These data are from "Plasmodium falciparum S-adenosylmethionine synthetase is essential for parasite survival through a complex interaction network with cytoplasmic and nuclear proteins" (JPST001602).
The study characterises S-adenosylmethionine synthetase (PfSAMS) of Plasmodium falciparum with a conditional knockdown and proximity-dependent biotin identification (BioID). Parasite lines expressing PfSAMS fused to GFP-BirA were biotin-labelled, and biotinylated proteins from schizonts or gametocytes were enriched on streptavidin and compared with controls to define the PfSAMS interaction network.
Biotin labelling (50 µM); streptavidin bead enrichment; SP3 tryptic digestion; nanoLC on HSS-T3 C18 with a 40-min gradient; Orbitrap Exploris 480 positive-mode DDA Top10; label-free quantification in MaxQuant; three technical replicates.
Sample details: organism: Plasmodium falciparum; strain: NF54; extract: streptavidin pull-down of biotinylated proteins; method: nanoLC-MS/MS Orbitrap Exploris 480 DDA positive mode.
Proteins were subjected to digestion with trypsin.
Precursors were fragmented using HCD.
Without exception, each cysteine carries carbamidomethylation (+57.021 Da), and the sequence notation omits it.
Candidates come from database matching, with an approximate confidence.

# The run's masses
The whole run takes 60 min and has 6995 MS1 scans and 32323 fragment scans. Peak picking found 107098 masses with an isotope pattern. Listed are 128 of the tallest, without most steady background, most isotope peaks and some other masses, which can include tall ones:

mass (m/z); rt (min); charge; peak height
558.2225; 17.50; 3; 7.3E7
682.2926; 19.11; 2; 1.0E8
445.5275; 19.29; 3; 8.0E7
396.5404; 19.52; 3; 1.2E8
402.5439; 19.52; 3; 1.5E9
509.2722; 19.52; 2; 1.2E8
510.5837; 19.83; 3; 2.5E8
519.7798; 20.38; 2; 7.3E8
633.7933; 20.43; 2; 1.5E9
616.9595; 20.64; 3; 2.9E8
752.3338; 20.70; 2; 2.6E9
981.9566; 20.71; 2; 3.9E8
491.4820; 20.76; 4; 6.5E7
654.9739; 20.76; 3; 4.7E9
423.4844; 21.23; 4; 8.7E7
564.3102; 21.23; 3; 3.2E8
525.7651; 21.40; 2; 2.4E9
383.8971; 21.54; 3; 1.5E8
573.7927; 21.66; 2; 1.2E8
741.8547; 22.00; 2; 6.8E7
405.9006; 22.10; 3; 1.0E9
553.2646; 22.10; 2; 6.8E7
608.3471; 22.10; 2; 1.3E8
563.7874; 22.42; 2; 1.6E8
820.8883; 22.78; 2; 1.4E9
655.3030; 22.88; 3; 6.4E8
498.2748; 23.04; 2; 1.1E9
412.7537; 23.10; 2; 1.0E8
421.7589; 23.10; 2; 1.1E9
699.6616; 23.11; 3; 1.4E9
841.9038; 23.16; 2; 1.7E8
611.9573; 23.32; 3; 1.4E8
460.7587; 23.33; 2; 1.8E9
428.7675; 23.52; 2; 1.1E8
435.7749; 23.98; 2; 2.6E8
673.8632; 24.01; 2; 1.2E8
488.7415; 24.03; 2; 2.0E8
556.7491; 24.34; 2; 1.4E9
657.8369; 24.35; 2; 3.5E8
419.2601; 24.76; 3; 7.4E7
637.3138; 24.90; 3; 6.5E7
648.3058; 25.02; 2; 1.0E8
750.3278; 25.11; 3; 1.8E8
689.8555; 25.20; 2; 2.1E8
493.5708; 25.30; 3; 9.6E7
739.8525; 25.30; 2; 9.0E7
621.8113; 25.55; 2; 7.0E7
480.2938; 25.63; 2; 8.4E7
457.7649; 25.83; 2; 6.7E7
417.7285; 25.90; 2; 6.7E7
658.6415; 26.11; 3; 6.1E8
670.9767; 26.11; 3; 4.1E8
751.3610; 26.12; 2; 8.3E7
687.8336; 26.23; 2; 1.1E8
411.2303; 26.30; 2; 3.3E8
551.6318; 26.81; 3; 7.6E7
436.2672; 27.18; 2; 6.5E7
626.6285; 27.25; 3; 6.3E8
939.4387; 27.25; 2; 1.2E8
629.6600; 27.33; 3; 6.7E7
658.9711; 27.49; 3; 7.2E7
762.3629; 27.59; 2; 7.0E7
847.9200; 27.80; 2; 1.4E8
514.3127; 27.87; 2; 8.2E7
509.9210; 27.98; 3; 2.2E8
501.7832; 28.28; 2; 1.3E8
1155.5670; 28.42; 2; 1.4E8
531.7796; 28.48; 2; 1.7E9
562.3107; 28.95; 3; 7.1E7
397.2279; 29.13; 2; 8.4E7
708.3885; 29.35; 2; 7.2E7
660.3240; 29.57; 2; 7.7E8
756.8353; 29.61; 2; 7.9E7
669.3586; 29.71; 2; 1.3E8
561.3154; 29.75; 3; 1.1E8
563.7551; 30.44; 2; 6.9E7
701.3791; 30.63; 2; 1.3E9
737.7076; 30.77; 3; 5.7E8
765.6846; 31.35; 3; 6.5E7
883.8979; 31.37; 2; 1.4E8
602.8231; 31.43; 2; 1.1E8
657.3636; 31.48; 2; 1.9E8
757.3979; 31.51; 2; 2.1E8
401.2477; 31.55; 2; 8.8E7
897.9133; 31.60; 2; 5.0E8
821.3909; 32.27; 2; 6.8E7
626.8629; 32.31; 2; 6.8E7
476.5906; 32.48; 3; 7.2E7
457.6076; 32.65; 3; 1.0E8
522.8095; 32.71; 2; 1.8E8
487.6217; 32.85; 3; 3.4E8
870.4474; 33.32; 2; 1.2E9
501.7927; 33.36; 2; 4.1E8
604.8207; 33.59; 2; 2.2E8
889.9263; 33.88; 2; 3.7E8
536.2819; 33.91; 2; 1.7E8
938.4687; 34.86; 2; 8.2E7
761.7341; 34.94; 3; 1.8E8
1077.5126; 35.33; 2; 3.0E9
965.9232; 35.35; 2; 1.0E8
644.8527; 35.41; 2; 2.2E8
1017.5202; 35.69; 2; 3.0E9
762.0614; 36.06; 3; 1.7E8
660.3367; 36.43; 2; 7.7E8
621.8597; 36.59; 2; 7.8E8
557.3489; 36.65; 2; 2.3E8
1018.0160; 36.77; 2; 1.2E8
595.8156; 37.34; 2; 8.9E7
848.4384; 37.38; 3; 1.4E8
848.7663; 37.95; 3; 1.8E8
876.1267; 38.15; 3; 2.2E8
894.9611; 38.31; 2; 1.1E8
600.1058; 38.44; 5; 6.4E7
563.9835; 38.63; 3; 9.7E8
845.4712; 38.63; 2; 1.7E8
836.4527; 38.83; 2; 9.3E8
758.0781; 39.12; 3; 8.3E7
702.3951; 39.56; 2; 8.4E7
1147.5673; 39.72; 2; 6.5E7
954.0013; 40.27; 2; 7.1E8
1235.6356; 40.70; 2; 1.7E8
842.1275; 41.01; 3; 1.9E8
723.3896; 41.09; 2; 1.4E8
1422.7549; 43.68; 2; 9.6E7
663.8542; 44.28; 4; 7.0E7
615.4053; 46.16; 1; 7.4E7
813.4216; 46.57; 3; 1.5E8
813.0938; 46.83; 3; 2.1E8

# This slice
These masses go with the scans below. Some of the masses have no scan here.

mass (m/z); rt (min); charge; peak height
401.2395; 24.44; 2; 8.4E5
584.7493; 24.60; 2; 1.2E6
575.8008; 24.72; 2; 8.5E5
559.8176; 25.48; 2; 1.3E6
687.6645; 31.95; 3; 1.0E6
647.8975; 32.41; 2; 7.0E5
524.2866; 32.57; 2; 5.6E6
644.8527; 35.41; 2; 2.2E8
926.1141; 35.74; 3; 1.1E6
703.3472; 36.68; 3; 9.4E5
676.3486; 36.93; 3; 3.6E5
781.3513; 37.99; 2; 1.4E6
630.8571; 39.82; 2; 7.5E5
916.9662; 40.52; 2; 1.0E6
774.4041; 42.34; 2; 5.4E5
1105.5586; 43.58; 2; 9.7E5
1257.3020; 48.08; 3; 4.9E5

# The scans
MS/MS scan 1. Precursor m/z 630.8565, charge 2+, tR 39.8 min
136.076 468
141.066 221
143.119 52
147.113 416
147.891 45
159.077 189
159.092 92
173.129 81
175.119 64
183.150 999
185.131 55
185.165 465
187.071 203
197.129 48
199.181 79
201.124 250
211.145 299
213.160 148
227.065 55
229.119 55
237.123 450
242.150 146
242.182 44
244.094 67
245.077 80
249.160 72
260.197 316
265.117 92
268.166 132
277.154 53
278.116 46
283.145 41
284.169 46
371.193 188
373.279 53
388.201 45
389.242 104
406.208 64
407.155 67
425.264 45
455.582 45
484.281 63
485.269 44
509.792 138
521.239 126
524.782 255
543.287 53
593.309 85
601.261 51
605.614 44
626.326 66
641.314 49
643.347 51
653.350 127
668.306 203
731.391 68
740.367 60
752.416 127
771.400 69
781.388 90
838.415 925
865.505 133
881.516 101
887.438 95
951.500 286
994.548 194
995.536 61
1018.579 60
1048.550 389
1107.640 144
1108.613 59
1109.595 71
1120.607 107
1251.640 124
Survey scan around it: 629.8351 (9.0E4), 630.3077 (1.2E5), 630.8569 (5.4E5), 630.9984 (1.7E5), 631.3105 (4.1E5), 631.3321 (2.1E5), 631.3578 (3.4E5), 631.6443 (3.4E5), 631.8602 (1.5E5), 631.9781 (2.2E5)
Rank 1: VLPIGLFDQMK (prob. 99%)
Peak assignments: 147.113 (y(1)) | 406.208 (y(3)) | 521.239 (y(4)) | 668.306 (y(5)) | 781.388 (y(6)) | 838.415 (y(7)) | 951.500 (y(8)) | 1048.550 (y(9)) | 524.782 (y(9)(2+)) | 213.160 (b(2)) | 388.201 (y(3)-H2O) | 185.165 (a(2)) | 268.166 (int(PIG)) | 643.347 (int(PIGLFD))

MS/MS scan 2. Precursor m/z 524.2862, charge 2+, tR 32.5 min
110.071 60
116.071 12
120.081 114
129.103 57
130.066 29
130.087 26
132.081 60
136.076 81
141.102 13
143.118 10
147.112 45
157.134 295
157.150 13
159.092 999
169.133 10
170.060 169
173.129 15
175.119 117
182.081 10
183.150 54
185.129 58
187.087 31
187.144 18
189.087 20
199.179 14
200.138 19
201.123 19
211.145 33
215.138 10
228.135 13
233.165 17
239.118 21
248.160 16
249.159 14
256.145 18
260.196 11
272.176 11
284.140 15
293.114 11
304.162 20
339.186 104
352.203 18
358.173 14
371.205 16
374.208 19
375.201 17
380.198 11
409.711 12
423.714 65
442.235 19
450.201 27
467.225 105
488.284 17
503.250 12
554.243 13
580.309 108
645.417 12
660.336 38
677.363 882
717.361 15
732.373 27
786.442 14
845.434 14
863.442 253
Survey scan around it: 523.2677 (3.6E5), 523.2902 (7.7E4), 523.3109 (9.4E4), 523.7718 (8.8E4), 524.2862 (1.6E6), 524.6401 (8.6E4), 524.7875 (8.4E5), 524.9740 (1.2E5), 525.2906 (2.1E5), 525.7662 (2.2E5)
Rank 1: AIWPLYER (prob. 99%)
Peak assignments: 175.119 (y(1)) | 304.162 (y(2)) | 467.225 (y(3)) | 580.309 (y(4)) | 677.363 (y(5)) | 339.186 (y(5)(2+)) | 863.442 (y(6)) | 185.129 (b(2)) | 371.205 (b(3)) | 450.201 (y(3)-NH3) | 660.336 (y(5)-NH3) | 845.434 (y(6)-H2O) | 423.714 (y(6)-NH3(2+)) | 157.134 (a(2)) | 183.150 (int(PL-CO)) | 211.145 (int(PL)) | 256.145 (int(WP-CO)) | 284.140 (int(WP)) | 293.114 (int(YE)) | 374.208 (int(PLY)) | 503.250 (int(PLYE)) | 136.076 (Imm-Y) | 159.092 (Imm-W)

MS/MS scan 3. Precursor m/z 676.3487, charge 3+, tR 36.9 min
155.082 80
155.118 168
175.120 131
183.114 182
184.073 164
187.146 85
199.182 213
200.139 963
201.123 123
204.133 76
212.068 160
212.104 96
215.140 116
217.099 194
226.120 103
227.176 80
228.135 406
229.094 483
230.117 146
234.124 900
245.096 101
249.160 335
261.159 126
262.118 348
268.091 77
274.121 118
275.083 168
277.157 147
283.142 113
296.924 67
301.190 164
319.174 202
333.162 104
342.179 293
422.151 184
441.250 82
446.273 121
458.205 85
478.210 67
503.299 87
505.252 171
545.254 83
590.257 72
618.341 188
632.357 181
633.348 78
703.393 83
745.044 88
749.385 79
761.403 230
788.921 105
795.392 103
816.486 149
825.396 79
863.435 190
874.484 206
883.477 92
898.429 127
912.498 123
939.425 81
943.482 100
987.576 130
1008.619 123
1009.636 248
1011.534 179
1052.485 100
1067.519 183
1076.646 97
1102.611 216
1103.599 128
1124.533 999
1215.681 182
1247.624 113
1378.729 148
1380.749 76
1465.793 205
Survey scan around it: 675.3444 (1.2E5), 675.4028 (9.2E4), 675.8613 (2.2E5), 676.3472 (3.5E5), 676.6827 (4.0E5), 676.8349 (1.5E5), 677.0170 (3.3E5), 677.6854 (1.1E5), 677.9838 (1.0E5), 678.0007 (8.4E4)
Rank 1: NFATQSYIDIIEWGNKK (prob. 98%)
Peak assignments: 446.273 (y(4)) | 632.357 (y(5)) | 761.403 (y(6)) | 874.484 (y(7)) | 987.576 (y(8)) | 1102.611 (y(9)) | 1215.681 (y(10)) | 1378.729 (y(11)) | 1465.793 (y(12)) | 883.477 (y(15)(2+)) | 262.118 (b(2)) | 333.162 (b(3)) | 788.921 (y(13)-NH3(2+)) | 245.096 (b(2)-NH3) | 234.124 (a(2))
Another precursor seems to contribute: NLGGFNMLWSGR (2+), giving 175.120 (y(1)) | 228.135 (b(2)) | 319.174 (y(3)) | 342.179 (b(4)) | 618.341 (y(5)) | 749.385 (y(6)) | 1067.519 (y(9))

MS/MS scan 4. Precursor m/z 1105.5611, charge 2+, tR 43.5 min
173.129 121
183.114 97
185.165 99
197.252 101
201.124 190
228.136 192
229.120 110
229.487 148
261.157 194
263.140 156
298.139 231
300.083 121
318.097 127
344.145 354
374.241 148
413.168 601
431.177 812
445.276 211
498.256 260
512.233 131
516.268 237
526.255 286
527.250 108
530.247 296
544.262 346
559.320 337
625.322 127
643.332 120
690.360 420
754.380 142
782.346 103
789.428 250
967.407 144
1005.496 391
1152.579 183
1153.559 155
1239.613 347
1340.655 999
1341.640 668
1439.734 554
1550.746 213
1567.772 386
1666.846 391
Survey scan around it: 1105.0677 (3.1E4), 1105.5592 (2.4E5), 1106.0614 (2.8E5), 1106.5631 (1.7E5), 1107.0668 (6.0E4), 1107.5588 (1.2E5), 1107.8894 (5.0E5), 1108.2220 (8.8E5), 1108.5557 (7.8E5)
Rank 1: LDDSIVQVTSFSEVMNALNK (prob. 99%)
Peak assignments: 261.157 (y(2)) | 374.241 (y(3)) | 445.276 (y(4)) | 559.320 (y(5)) | 690.360 (y(6)) | 789.428 (y(7)) | 1005.496 (y(9)) | 1152.579 (y(10)) | 1239.613 (y(11)) | 1340.655 (y(12)) | 1439.734 (y(13)) | 1567.772 (y(14)) | 1666.846 (y(15)) | 229.120 (b(2)) | 344.145 (b(3)) | 431.177 (b(4)) | 544.262 (b(5)) | 643.332 (b(6)) | 1550.746 (y(14)-NH3) | 413.168 (b(4)-H2O) | 526.255 (b(5)-H2O) | 625.322 (b(6)-H2O) | 201.124 (a(2)) | 516.268 (a(5)) | 228.136 (int(VQ))

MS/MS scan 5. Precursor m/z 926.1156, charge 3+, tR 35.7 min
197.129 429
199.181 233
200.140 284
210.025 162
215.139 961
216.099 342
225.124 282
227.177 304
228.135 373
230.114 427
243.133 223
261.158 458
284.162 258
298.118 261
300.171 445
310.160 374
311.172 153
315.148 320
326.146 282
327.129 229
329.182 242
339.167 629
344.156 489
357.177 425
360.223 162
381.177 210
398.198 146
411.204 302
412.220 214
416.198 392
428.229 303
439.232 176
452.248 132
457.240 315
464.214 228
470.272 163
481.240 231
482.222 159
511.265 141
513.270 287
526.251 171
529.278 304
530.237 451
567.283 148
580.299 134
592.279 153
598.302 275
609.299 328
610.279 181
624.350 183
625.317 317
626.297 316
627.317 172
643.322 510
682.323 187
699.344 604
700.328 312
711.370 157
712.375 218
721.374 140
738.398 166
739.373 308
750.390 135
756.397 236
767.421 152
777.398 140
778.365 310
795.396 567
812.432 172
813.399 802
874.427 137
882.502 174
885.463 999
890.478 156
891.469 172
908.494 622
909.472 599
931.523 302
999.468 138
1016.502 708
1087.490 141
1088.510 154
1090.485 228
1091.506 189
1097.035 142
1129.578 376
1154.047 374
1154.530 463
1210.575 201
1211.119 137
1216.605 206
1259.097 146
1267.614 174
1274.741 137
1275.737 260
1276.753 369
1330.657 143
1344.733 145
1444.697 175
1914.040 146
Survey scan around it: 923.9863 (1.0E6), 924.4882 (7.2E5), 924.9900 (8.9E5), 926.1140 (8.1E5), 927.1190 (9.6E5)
Rank 1: EINLDEEFDKVNNSLMGNK[+226.0776]VNK (prob. 90%)
Peak assignments: 261.158 (y(2)) | 360.223 (y(3)) | 885.463 (y(6)) | 1016.502 (y(7)) | 1129.578 (y(8)) | 1216.605 (y(9)) | 1330.657 (y(10)) | 1444.697 (y(11)) | 1154.047 (y(18)(2+)) | 1210.575 (y(19)(2+)) | 1267.614 (y(20)(2+)) | 243.133 (b(2)) | 357.177 (b(3)) | 999.468 (y(7)-NH3) | 1259.097 (y(20)-NH3(2+)) | 225.124 (b(2)-H2O) | 339.167 (b(3)-H2O) | 452.248 (b(4)-H2O) | 567.283 (b(5)-H2O) | 215.139 (a(2)) | 329.182 (a(3)) | 416.198 (int(LMGN)) | 457.240 (int(DKVN))

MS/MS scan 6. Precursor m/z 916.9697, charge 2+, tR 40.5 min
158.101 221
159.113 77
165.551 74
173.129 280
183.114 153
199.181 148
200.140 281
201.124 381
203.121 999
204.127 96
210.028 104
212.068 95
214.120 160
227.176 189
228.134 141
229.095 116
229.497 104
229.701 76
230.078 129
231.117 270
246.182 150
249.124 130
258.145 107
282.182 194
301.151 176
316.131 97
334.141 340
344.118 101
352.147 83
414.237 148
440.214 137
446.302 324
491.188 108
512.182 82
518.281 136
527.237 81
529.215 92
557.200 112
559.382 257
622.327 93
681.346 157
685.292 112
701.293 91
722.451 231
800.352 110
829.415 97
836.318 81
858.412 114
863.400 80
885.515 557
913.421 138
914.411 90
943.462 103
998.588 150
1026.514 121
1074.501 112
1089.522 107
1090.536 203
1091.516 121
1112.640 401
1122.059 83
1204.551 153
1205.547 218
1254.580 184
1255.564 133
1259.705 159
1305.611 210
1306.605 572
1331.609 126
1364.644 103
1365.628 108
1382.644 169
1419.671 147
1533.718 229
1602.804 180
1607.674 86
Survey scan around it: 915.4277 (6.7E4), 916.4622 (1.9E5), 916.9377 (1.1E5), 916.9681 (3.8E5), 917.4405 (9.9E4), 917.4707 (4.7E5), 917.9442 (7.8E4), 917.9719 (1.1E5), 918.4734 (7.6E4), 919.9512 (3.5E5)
Rank 1: MVDNNFNIYYLSLVK (prob. 99%)
Peak assignments: 246.182 (y(2)) | 446.302 (y(4)) | 559.382 (y(5)) | 722.451 (y(6)) | 885.515 (y(7)) | 998.588 (y(8)) | 1112.640 (y(9)) | 1259.705 (y(10)) | 1602.804 (y(13)) | 231.117 (b(2)) | 557.200 (b(5)-NH3) | 203.121 (a(2)) | 344.118 (int(DNN)) | 491.188 (int(DNNF))

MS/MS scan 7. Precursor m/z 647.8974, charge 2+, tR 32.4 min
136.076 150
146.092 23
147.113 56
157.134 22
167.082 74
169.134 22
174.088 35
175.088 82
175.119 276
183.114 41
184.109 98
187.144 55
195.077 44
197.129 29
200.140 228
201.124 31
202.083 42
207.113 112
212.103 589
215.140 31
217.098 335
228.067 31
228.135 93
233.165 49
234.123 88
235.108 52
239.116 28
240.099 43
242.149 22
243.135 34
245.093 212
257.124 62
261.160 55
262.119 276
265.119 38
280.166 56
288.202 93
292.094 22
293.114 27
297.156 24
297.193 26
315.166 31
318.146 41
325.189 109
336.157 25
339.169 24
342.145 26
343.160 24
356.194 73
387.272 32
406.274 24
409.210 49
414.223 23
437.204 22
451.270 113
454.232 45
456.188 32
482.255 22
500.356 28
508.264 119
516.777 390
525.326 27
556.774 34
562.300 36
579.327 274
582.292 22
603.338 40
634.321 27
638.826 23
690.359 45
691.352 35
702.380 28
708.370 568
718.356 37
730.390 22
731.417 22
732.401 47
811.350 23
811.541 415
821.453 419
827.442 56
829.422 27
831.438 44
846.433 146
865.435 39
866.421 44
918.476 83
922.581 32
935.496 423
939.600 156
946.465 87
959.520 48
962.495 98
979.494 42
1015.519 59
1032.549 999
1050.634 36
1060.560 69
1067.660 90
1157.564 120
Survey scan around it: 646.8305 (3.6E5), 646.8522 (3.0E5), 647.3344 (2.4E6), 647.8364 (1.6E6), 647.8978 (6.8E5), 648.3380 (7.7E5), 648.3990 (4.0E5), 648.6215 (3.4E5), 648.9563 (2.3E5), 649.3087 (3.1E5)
Rank 1: NLQQPTLIIVR (prob. 98%)
Peak assignments: 175.119 (y(1)) | 387.272 (y(3)) | 500.356 (y(4)) | 811.541 (y(7)) | 406.274 (y(7)(2+)) | 939.600 (y(8)) | 1067.660 (y(9)) | 228.135 (b(2)) | 356.194 (b(3)) | 922.581 (y(8)-NH3) | 1050.634 (y(9)-NH3) | 525.326 (y(9)-H2O(2+)) | 339.169 (b(3)-NH3) | 200.140 (a(2))
Another precursor seems to contribute: FNPNIEQYLR (2+), giving 262.119 (b(2)) | 288.202 (y(2)) | 451.270 (y(3)) | 579.327 (y(4)) | 708.370 (y(5)) | 821.453 (y(6)) | 935.496 (y(7)) | 1032.549 (y(8))

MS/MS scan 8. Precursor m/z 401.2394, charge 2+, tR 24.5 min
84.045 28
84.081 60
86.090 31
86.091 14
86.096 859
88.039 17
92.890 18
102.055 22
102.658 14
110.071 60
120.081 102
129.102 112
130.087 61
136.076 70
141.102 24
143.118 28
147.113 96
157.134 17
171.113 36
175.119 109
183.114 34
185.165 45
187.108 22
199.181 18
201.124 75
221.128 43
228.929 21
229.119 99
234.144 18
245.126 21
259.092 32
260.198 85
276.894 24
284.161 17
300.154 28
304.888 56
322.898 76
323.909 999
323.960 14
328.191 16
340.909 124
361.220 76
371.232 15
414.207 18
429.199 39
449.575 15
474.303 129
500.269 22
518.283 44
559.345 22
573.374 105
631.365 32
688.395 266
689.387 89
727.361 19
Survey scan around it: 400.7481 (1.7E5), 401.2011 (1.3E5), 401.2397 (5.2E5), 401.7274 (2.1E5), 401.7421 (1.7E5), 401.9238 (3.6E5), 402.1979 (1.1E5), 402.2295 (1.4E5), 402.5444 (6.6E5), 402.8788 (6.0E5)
Rank 1: LGIEEIK (prob. 85%)
Peak assignments: 147.113 (y(1)) | 260.198 (y(2)) | 518.283 (y(4)) | 631.365 (y(5)) | 688.395 (y(6)) | 171.113 (b(2)) | 129.102 (y(1)-H2O) | 130.087 (y(1)-NH3) | 371.232 (y(3)-H2O) | 500.269 (y(4)-H2O) | 143.118 (a(2)) | 300.154 (int(GIE)) | 429.199 (int(GIEE)) | 84.045 (Imm-E-H2O) | 84.081 (Imm-K-NH3) | 86.096 (Imm-L/I) | 102.055 (Imm-E)

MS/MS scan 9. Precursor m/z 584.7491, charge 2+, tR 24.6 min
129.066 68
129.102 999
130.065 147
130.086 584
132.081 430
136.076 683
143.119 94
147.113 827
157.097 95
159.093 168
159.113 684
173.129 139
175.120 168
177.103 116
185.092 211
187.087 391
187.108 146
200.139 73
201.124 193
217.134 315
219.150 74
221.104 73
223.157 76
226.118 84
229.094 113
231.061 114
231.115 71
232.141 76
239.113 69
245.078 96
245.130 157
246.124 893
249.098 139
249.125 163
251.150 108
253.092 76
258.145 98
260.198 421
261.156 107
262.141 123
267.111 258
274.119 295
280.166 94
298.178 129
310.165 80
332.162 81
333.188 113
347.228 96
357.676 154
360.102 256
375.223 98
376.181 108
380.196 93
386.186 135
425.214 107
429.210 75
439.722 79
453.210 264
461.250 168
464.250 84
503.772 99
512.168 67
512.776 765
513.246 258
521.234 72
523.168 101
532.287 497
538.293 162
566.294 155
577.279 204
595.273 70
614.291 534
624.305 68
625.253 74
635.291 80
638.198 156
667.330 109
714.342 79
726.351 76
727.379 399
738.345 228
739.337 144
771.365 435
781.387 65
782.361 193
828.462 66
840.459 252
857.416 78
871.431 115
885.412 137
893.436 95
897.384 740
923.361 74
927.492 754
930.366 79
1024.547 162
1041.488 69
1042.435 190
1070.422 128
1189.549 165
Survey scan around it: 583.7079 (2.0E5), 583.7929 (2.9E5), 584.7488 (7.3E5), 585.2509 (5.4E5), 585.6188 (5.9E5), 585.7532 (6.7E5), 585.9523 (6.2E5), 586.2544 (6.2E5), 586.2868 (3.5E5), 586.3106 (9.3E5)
Rank 1: unassigned
A peptide near this m/z would explain some peaks: SVEHLGDFVGHDDSIK (3+), giving 147.113 (y(1)) | 187.108 (b(2)) | 260.198 (y(2)) | 347.228 (y(3)) | 453.210 (b(4)) | 566.294 (b(5)) | 577.279 (y(5)) | 714.342 (y(6)) | 738.345 (b(7)) | 771.365 (y(7)) | 885.412 (b(8)) | 1189.549 (y(11))

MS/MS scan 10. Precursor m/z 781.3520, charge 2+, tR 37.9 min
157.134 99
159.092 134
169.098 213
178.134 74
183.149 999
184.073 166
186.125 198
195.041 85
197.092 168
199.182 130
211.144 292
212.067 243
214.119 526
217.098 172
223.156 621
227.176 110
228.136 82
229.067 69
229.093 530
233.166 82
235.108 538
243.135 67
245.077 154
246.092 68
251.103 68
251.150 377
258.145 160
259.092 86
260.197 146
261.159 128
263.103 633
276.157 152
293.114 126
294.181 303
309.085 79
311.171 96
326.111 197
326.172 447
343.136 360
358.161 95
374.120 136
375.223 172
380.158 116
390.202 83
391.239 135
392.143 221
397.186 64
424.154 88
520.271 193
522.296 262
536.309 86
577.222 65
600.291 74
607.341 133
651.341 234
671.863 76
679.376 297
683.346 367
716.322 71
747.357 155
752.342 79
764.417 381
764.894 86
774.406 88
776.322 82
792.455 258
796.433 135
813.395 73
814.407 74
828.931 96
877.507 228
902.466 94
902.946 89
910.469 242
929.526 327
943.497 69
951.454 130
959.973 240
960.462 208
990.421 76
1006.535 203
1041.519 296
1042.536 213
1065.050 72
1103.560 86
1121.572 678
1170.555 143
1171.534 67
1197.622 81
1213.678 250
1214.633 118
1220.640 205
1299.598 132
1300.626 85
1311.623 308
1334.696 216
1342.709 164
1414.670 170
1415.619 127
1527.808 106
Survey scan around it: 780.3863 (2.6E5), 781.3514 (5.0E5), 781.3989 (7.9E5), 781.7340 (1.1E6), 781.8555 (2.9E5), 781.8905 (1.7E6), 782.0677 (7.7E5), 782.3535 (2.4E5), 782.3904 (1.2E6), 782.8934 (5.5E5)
Rank 1: FDEEMNIYEMLK (prob. 99%)
Peak assignments: 260.197 (y(2)) | 391.239 (y(3)) | 520.271 (y(4)) | 683.346 (y(5)) | 796.433 (y(6)) | 910.469 (y(7)) | 1041.519 (y(8)) | 1170.555 (y(9)) | 1299.598 (y(10)) | 263.103 (b(2)) | 392.143 (b(3)) | 390.202 (y(6)-NH3(2+)) | 235.108 (a(2))
Another precursor seems to contribute: NNNVDEIIEFVEK (2+), giving 229.093 (b(2)) | 276.157 (y(2)) | 343.136 (b(3)) | 375.223 (y(3)) | 522.296 (y(4)) | 764.417 (y(6)) | 877.507 (y(7)) | 1121.572 (y(9)) | 1220.640 (y(10))

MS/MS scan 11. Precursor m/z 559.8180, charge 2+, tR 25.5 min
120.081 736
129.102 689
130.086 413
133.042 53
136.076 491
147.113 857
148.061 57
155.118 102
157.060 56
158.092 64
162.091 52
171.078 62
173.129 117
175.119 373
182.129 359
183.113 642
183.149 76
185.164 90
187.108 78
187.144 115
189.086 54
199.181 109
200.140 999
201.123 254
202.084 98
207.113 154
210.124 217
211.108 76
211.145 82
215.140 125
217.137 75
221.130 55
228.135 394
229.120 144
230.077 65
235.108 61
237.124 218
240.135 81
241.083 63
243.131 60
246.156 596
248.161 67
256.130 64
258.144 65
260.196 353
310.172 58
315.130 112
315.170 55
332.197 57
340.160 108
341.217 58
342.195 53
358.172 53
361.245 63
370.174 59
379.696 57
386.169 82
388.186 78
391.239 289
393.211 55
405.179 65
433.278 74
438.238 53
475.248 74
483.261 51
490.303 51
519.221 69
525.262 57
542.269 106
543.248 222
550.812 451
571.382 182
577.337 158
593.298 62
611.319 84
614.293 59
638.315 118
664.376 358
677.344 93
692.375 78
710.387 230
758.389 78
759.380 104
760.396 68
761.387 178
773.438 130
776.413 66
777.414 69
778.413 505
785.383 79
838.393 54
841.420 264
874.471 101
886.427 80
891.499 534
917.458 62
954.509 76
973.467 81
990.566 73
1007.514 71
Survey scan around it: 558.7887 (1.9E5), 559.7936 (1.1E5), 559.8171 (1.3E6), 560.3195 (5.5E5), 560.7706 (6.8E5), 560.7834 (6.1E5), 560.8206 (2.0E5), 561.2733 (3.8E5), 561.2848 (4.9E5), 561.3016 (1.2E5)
Rank 1: QVLNSSVMIK (prob. 99%)
Peak assignments: 147.113 (y(1)) | 260.196 (y(2)) | 391.239 (y(3)) | 490.303 (y(4)) | 577.337 (y(5)) | 664.376 (y(6)) | 778.413 (y(7)) | 891.499 (y(8)) | 990.566 (y(9)) | 228.135 (b(2)) | 341.217 (b(3)) | 129.102 (y(1)-H2O) | 130.086 (y(1)-NH3) | 760.396 (y(7)-H2O) | 761.387 (y(7)-NH3) | 874.471 (y(8)-NH3) | 210.124 (b(2)-H2O) | 211.108 (b(2)-NH3) | 438.238 (b(4)-NH3) | 525.262 (b(5)-NH3) | 611.319 (b(6)-H2O) | 710.387 (b(7)-H2O) | 841.420 (b(8)-H2O) | 954.509 (b(9)-H2O) | 200.140 (a(2)) | 550.812 (parent-H2O(2+)) | 187.108 (int(SV)) | 202.084 (int(NS)) | 405.179 (int(SSVM))
Another precursor seems to contribute: FSTFYDNVK (2+), giving 235.108 (b(2)) | 475.248 (y(4)) | 638.315 (y(5)) | 785.383 (y(6)) | 886.427 (y(7)) | 973.467 (y(8))

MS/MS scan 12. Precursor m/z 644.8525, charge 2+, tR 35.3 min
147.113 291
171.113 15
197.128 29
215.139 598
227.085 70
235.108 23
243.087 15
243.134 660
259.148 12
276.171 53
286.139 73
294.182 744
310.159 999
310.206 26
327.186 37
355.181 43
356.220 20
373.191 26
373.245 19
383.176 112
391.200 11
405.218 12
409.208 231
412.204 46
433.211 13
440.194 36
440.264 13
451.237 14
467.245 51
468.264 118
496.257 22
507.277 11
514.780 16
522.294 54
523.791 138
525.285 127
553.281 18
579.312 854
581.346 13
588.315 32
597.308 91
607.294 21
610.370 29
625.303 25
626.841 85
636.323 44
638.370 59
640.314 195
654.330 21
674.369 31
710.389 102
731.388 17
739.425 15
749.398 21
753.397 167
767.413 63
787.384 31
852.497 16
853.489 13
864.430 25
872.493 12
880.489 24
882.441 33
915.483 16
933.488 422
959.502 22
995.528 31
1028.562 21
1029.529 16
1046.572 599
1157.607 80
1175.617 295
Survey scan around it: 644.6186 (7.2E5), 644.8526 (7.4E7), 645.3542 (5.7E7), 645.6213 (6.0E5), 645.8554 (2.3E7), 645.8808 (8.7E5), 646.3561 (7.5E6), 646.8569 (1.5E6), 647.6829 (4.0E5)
Rank 1: IELK[+226.0776]GIDFK (prob. 90%)
Peak assignments: 147.113 (y(1)) | 294.182 (y(2)) | 409.208 (y(3)) | 522.294 (y(4)) | 579.312 (y(5)) | 933.488 (y(6)) | 467.245 (y(6)(2+)) | 1046.572 (y(7)) | 523.791 (y(7)(2+)) | 1175.617 (y(8)) | 588.315 (y(8)(2+)) | 243.134 (b(2)) | 356.220 (b(3)) | 710.389 (b(4)) | 767.413 (b(5)) | 880.489 (b(6)) | 995.528 (b(7)) | 276.171 (y(2)-H2O) | 391.200 (y(3)-H2O) | 915.483 (y(6)-H2O) | 1028.562 (y(7)-H2O) | 514.780 (y(7)-H2O(2+)) | 1157.607 (y(8)-H2O) | 749.398 (b(5)-H2O) | 215.139 (a(2)) | 852.497 (a(6)) | 171.113 (int(GI)) | 286.139 (int(GID)) | 412.204 (int(K[+226.0776]G)) | 433.211 (int(GIDF)) | 468.264 (int(LK[+226.0776])) | 525.285 (int(LK[+226.0776]G)) | 597.308 (int(ELK[+226.0776])) | 638.370 (int(LK[+226.0776]GI)) | 640.314 (int(K[+226.0776]GID)) | 654.330 (int(ELK[+226.0776]G))

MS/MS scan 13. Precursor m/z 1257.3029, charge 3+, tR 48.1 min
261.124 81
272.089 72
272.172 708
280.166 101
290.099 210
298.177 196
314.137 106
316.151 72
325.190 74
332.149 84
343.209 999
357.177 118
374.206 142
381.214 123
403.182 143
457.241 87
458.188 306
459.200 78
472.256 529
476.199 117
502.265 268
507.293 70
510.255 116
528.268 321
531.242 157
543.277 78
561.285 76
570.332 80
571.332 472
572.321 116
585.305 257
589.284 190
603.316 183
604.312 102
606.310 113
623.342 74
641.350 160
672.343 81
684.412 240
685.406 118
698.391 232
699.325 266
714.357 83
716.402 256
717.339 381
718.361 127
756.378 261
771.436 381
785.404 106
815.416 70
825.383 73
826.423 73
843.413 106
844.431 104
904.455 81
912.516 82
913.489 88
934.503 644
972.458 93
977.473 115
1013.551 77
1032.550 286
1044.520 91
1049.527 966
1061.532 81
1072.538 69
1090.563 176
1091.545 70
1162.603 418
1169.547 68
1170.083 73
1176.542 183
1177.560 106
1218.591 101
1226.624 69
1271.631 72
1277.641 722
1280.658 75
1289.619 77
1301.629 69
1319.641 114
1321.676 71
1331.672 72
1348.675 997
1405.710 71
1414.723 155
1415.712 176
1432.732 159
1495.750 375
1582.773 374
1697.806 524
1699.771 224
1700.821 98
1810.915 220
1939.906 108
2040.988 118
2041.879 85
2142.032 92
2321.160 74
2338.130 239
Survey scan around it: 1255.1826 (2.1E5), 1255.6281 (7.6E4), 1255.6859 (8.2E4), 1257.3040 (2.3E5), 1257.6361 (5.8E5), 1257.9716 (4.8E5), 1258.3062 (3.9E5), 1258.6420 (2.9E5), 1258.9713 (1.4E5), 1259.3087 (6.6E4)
Rank 1: SVSSDLQPYLQTLPVTTEIDSFADIDYSLVEAPR (prob. 99%)
Peak assignments: 272.172 (y(2)) | 343.209 (y(3)) | 472.256 (y(4)) | 684.412 (y(6)) | 771.436 (y(7)) | 934.503 (y(8)) | 1049.527 (y(9)) | 1162.603 (y(10)) | 1277.641 (y(11)) | 1348.675 (y(12)) | 1495.750 (y(13)) | 1582.773 (y(14)) | 1697.806 (y(15)) | 1810.915 (y(16)) | 1939.906 (y(17)) | 2040.988 (y(18)) | 2142.032 (y(19)) | 2338.130 (y(21)) | 476.199 (b(5)) | 589.284 (b(6)) | 717.339 (b(7)) | 977.473 (b(9)) | 1090.563 (b(10)) | 1218.591 (b(11)) | 1319.641 (b(12)) | 1432.732 (b(13)) | 1331.672 (y(12)-NH3) | 2321.160 (y(21)-NH3) | 458.188 (b(5)-H2O) | 699.325 (b(7)-H2O) | 1072.538 (b(10)-H2O) | 1301.629 (b(12)-H2O) | 1414.723 (b(13)-H2O) | 1415.712 (b(13)-NH3) | 561.285 (a(6)) | 261.124 (int(PY)) | 272.089 (int(SSD-H2O)) | 280.166 (int(PVT-H2O)) | 290.099 (int(SSD)) | 298.177 (int(PVT)) | 316.151 (int(SDL)) | 357.177 (int(DLQ)) | 374.206 (int(PYL)) | 403.182 (int(SSDL)) | 502.265 (int(LQPY)) | 528.268 (int(PVTTE)) | 603.316 (int(PYLQT)) | 641.350 (int(PVTTEI)) | 716.402 (int(PYLQTL))

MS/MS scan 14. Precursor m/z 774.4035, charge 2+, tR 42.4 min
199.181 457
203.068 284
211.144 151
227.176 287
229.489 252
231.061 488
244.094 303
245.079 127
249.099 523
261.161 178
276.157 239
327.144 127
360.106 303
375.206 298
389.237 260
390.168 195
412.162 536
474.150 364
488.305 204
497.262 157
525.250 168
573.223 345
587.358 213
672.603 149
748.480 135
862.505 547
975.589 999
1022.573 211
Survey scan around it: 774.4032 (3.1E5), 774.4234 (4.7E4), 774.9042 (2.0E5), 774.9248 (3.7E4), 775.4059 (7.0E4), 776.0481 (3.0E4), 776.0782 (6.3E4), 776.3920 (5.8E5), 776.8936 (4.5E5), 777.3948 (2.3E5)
Rank 1: DDENVLNFLVLEK (prob. 99%)
Peak assignments: 276.157 (y(2)) | 389.237 (y(3)) | 488.305 (y(4)) | 862.505 (y(7)) | 975.589 (y(8)) | 231.061 (b(2)) | 360.106 (b(3)) | 474.150 (b(4)) | 573.223 (b(5)) | 203.068 (a(2)) | 244.094 (int(EN)) | 245.079 (int(DE)) | 261.161 (int(FL)) | 375.206 (int(LNF))

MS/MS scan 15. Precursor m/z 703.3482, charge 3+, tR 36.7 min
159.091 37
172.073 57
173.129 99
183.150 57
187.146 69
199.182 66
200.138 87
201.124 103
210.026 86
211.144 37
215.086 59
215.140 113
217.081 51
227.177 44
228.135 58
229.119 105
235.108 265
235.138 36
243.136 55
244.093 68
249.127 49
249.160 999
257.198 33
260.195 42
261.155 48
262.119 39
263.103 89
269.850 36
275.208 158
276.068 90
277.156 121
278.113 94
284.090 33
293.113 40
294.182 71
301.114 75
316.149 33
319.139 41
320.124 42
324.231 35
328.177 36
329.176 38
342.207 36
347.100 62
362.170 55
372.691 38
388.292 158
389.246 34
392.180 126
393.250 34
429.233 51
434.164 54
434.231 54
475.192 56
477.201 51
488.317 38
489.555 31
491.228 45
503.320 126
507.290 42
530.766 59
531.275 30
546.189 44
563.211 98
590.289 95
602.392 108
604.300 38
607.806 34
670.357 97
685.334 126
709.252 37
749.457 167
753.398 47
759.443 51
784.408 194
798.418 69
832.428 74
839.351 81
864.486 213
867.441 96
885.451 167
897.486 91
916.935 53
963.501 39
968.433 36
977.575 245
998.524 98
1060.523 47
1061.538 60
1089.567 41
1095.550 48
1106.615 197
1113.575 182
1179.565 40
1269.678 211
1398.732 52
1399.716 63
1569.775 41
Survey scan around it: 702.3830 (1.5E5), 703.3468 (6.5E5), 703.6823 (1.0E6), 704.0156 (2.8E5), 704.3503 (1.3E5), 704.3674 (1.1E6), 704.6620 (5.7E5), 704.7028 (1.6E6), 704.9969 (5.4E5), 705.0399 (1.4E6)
Rank 1: YIDFGNEYELDFVDIKK (prob. 99%)
Peak assignments: 275.208 (y(2)) | 388.292 (y(3)) | 503.320 (y(4)) | 602.392 (y(5)) | 749.457 (y(6)) | 864.486 (y(7)) | 977.575 (y(8)) | 1106.615 (y(9)) | 1269.678 (y(10)) | 1398.732 (y(11)) | 1569.775 (y(13)) | 277.156 (b(2)) | 392.180 (b(3)) | 839.351 (b(7)) | 257.198 (y(2)-H2O) | 249.160 (a(2)) | 301.114 (int(GNE)) | 319.139 (int(FGN)) | 320.124 (int(DFG)) | 362.170 (int(DFV)) | 477.201 (int(DFVD))

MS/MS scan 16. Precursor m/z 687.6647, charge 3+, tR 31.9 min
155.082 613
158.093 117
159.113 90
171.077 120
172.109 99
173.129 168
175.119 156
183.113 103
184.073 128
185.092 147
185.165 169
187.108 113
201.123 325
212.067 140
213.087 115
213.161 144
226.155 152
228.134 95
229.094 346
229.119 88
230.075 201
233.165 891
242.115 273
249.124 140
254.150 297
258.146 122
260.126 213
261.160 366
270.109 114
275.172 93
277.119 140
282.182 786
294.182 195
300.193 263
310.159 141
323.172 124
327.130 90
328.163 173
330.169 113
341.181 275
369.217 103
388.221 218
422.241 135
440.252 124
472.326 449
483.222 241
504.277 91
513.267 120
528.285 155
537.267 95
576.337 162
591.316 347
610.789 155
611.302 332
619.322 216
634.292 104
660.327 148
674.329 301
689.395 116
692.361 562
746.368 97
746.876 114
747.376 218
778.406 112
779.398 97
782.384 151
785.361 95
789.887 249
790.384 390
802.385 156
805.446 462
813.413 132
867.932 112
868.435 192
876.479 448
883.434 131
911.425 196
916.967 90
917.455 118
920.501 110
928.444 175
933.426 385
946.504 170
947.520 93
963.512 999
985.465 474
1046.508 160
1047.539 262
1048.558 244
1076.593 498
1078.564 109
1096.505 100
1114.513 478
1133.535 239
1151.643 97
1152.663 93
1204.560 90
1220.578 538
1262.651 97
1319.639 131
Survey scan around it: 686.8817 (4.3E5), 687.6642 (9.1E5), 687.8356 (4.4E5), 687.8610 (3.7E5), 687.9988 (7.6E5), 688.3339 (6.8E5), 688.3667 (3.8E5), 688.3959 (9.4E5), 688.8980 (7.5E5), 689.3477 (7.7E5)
Rank 1: GGDPGVSTAVSSIMQHENFK (prob. 99%)
Peak assignments: 294.182 (y(2)) | 537.267 (y(4)) | 674.329 (y(5)) | 802.385 (y(6)) | 933.426 (y(7)) | 1046.508 (y(8)) | 1133.535 (y(9)) | 1220.578 (y(10)) | 610.789 (y(10)(2+)) | 1319.639 (y(11)) | 660.327 (y(11)(2+)) | 746.368 (y(13)(2+)) | 789.887 (y(14)(2+)) | 867.932 (y(16)(2+)) | 611.302 (y(17)(3+)) | 230.075 (b(3)) | 327.130 (b(4)) | 483.222 (b(6)) | 928.444 (b(11)) | 785.361 (y(6)-NH3) | 212.067 (b(3)-H2O) | 746.876 (y(13)(2+)+i) | 790.384 (y(14)(2+)+i) | 868.435 (y(16)(2+)+i)

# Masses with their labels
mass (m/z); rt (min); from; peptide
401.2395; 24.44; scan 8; LGIEEIK
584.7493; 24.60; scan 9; unassigned
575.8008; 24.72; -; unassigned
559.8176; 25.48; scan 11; QVLNSSVMIK
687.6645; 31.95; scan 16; GGDPGVSTAVSSIMQHENFK
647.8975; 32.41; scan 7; NLQQPTLIIVR
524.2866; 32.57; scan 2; AIWPLYER
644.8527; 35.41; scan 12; IELK[+226.0776]GIDFK
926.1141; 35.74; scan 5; EINLDEEFDKVNNSLMGNK[+226.0776]VNK
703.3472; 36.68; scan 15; YIDFGNEYELDFVDIKK
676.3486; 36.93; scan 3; NFATQSYIDIIEWGNKK
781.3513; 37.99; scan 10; FDEEMNIYEMLK
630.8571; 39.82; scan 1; VLPIGLFDQMK
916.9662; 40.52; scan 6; MVDNNFNIYYLSLVK
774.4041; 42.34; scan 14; DDENVLNFLVLEK
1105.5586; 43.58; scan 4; LDDSIVQVTSFSEVMNALNK
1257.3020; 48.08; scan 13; SVSSDLQPYLQTLPVTTEIDSFADIDYSLVEAPR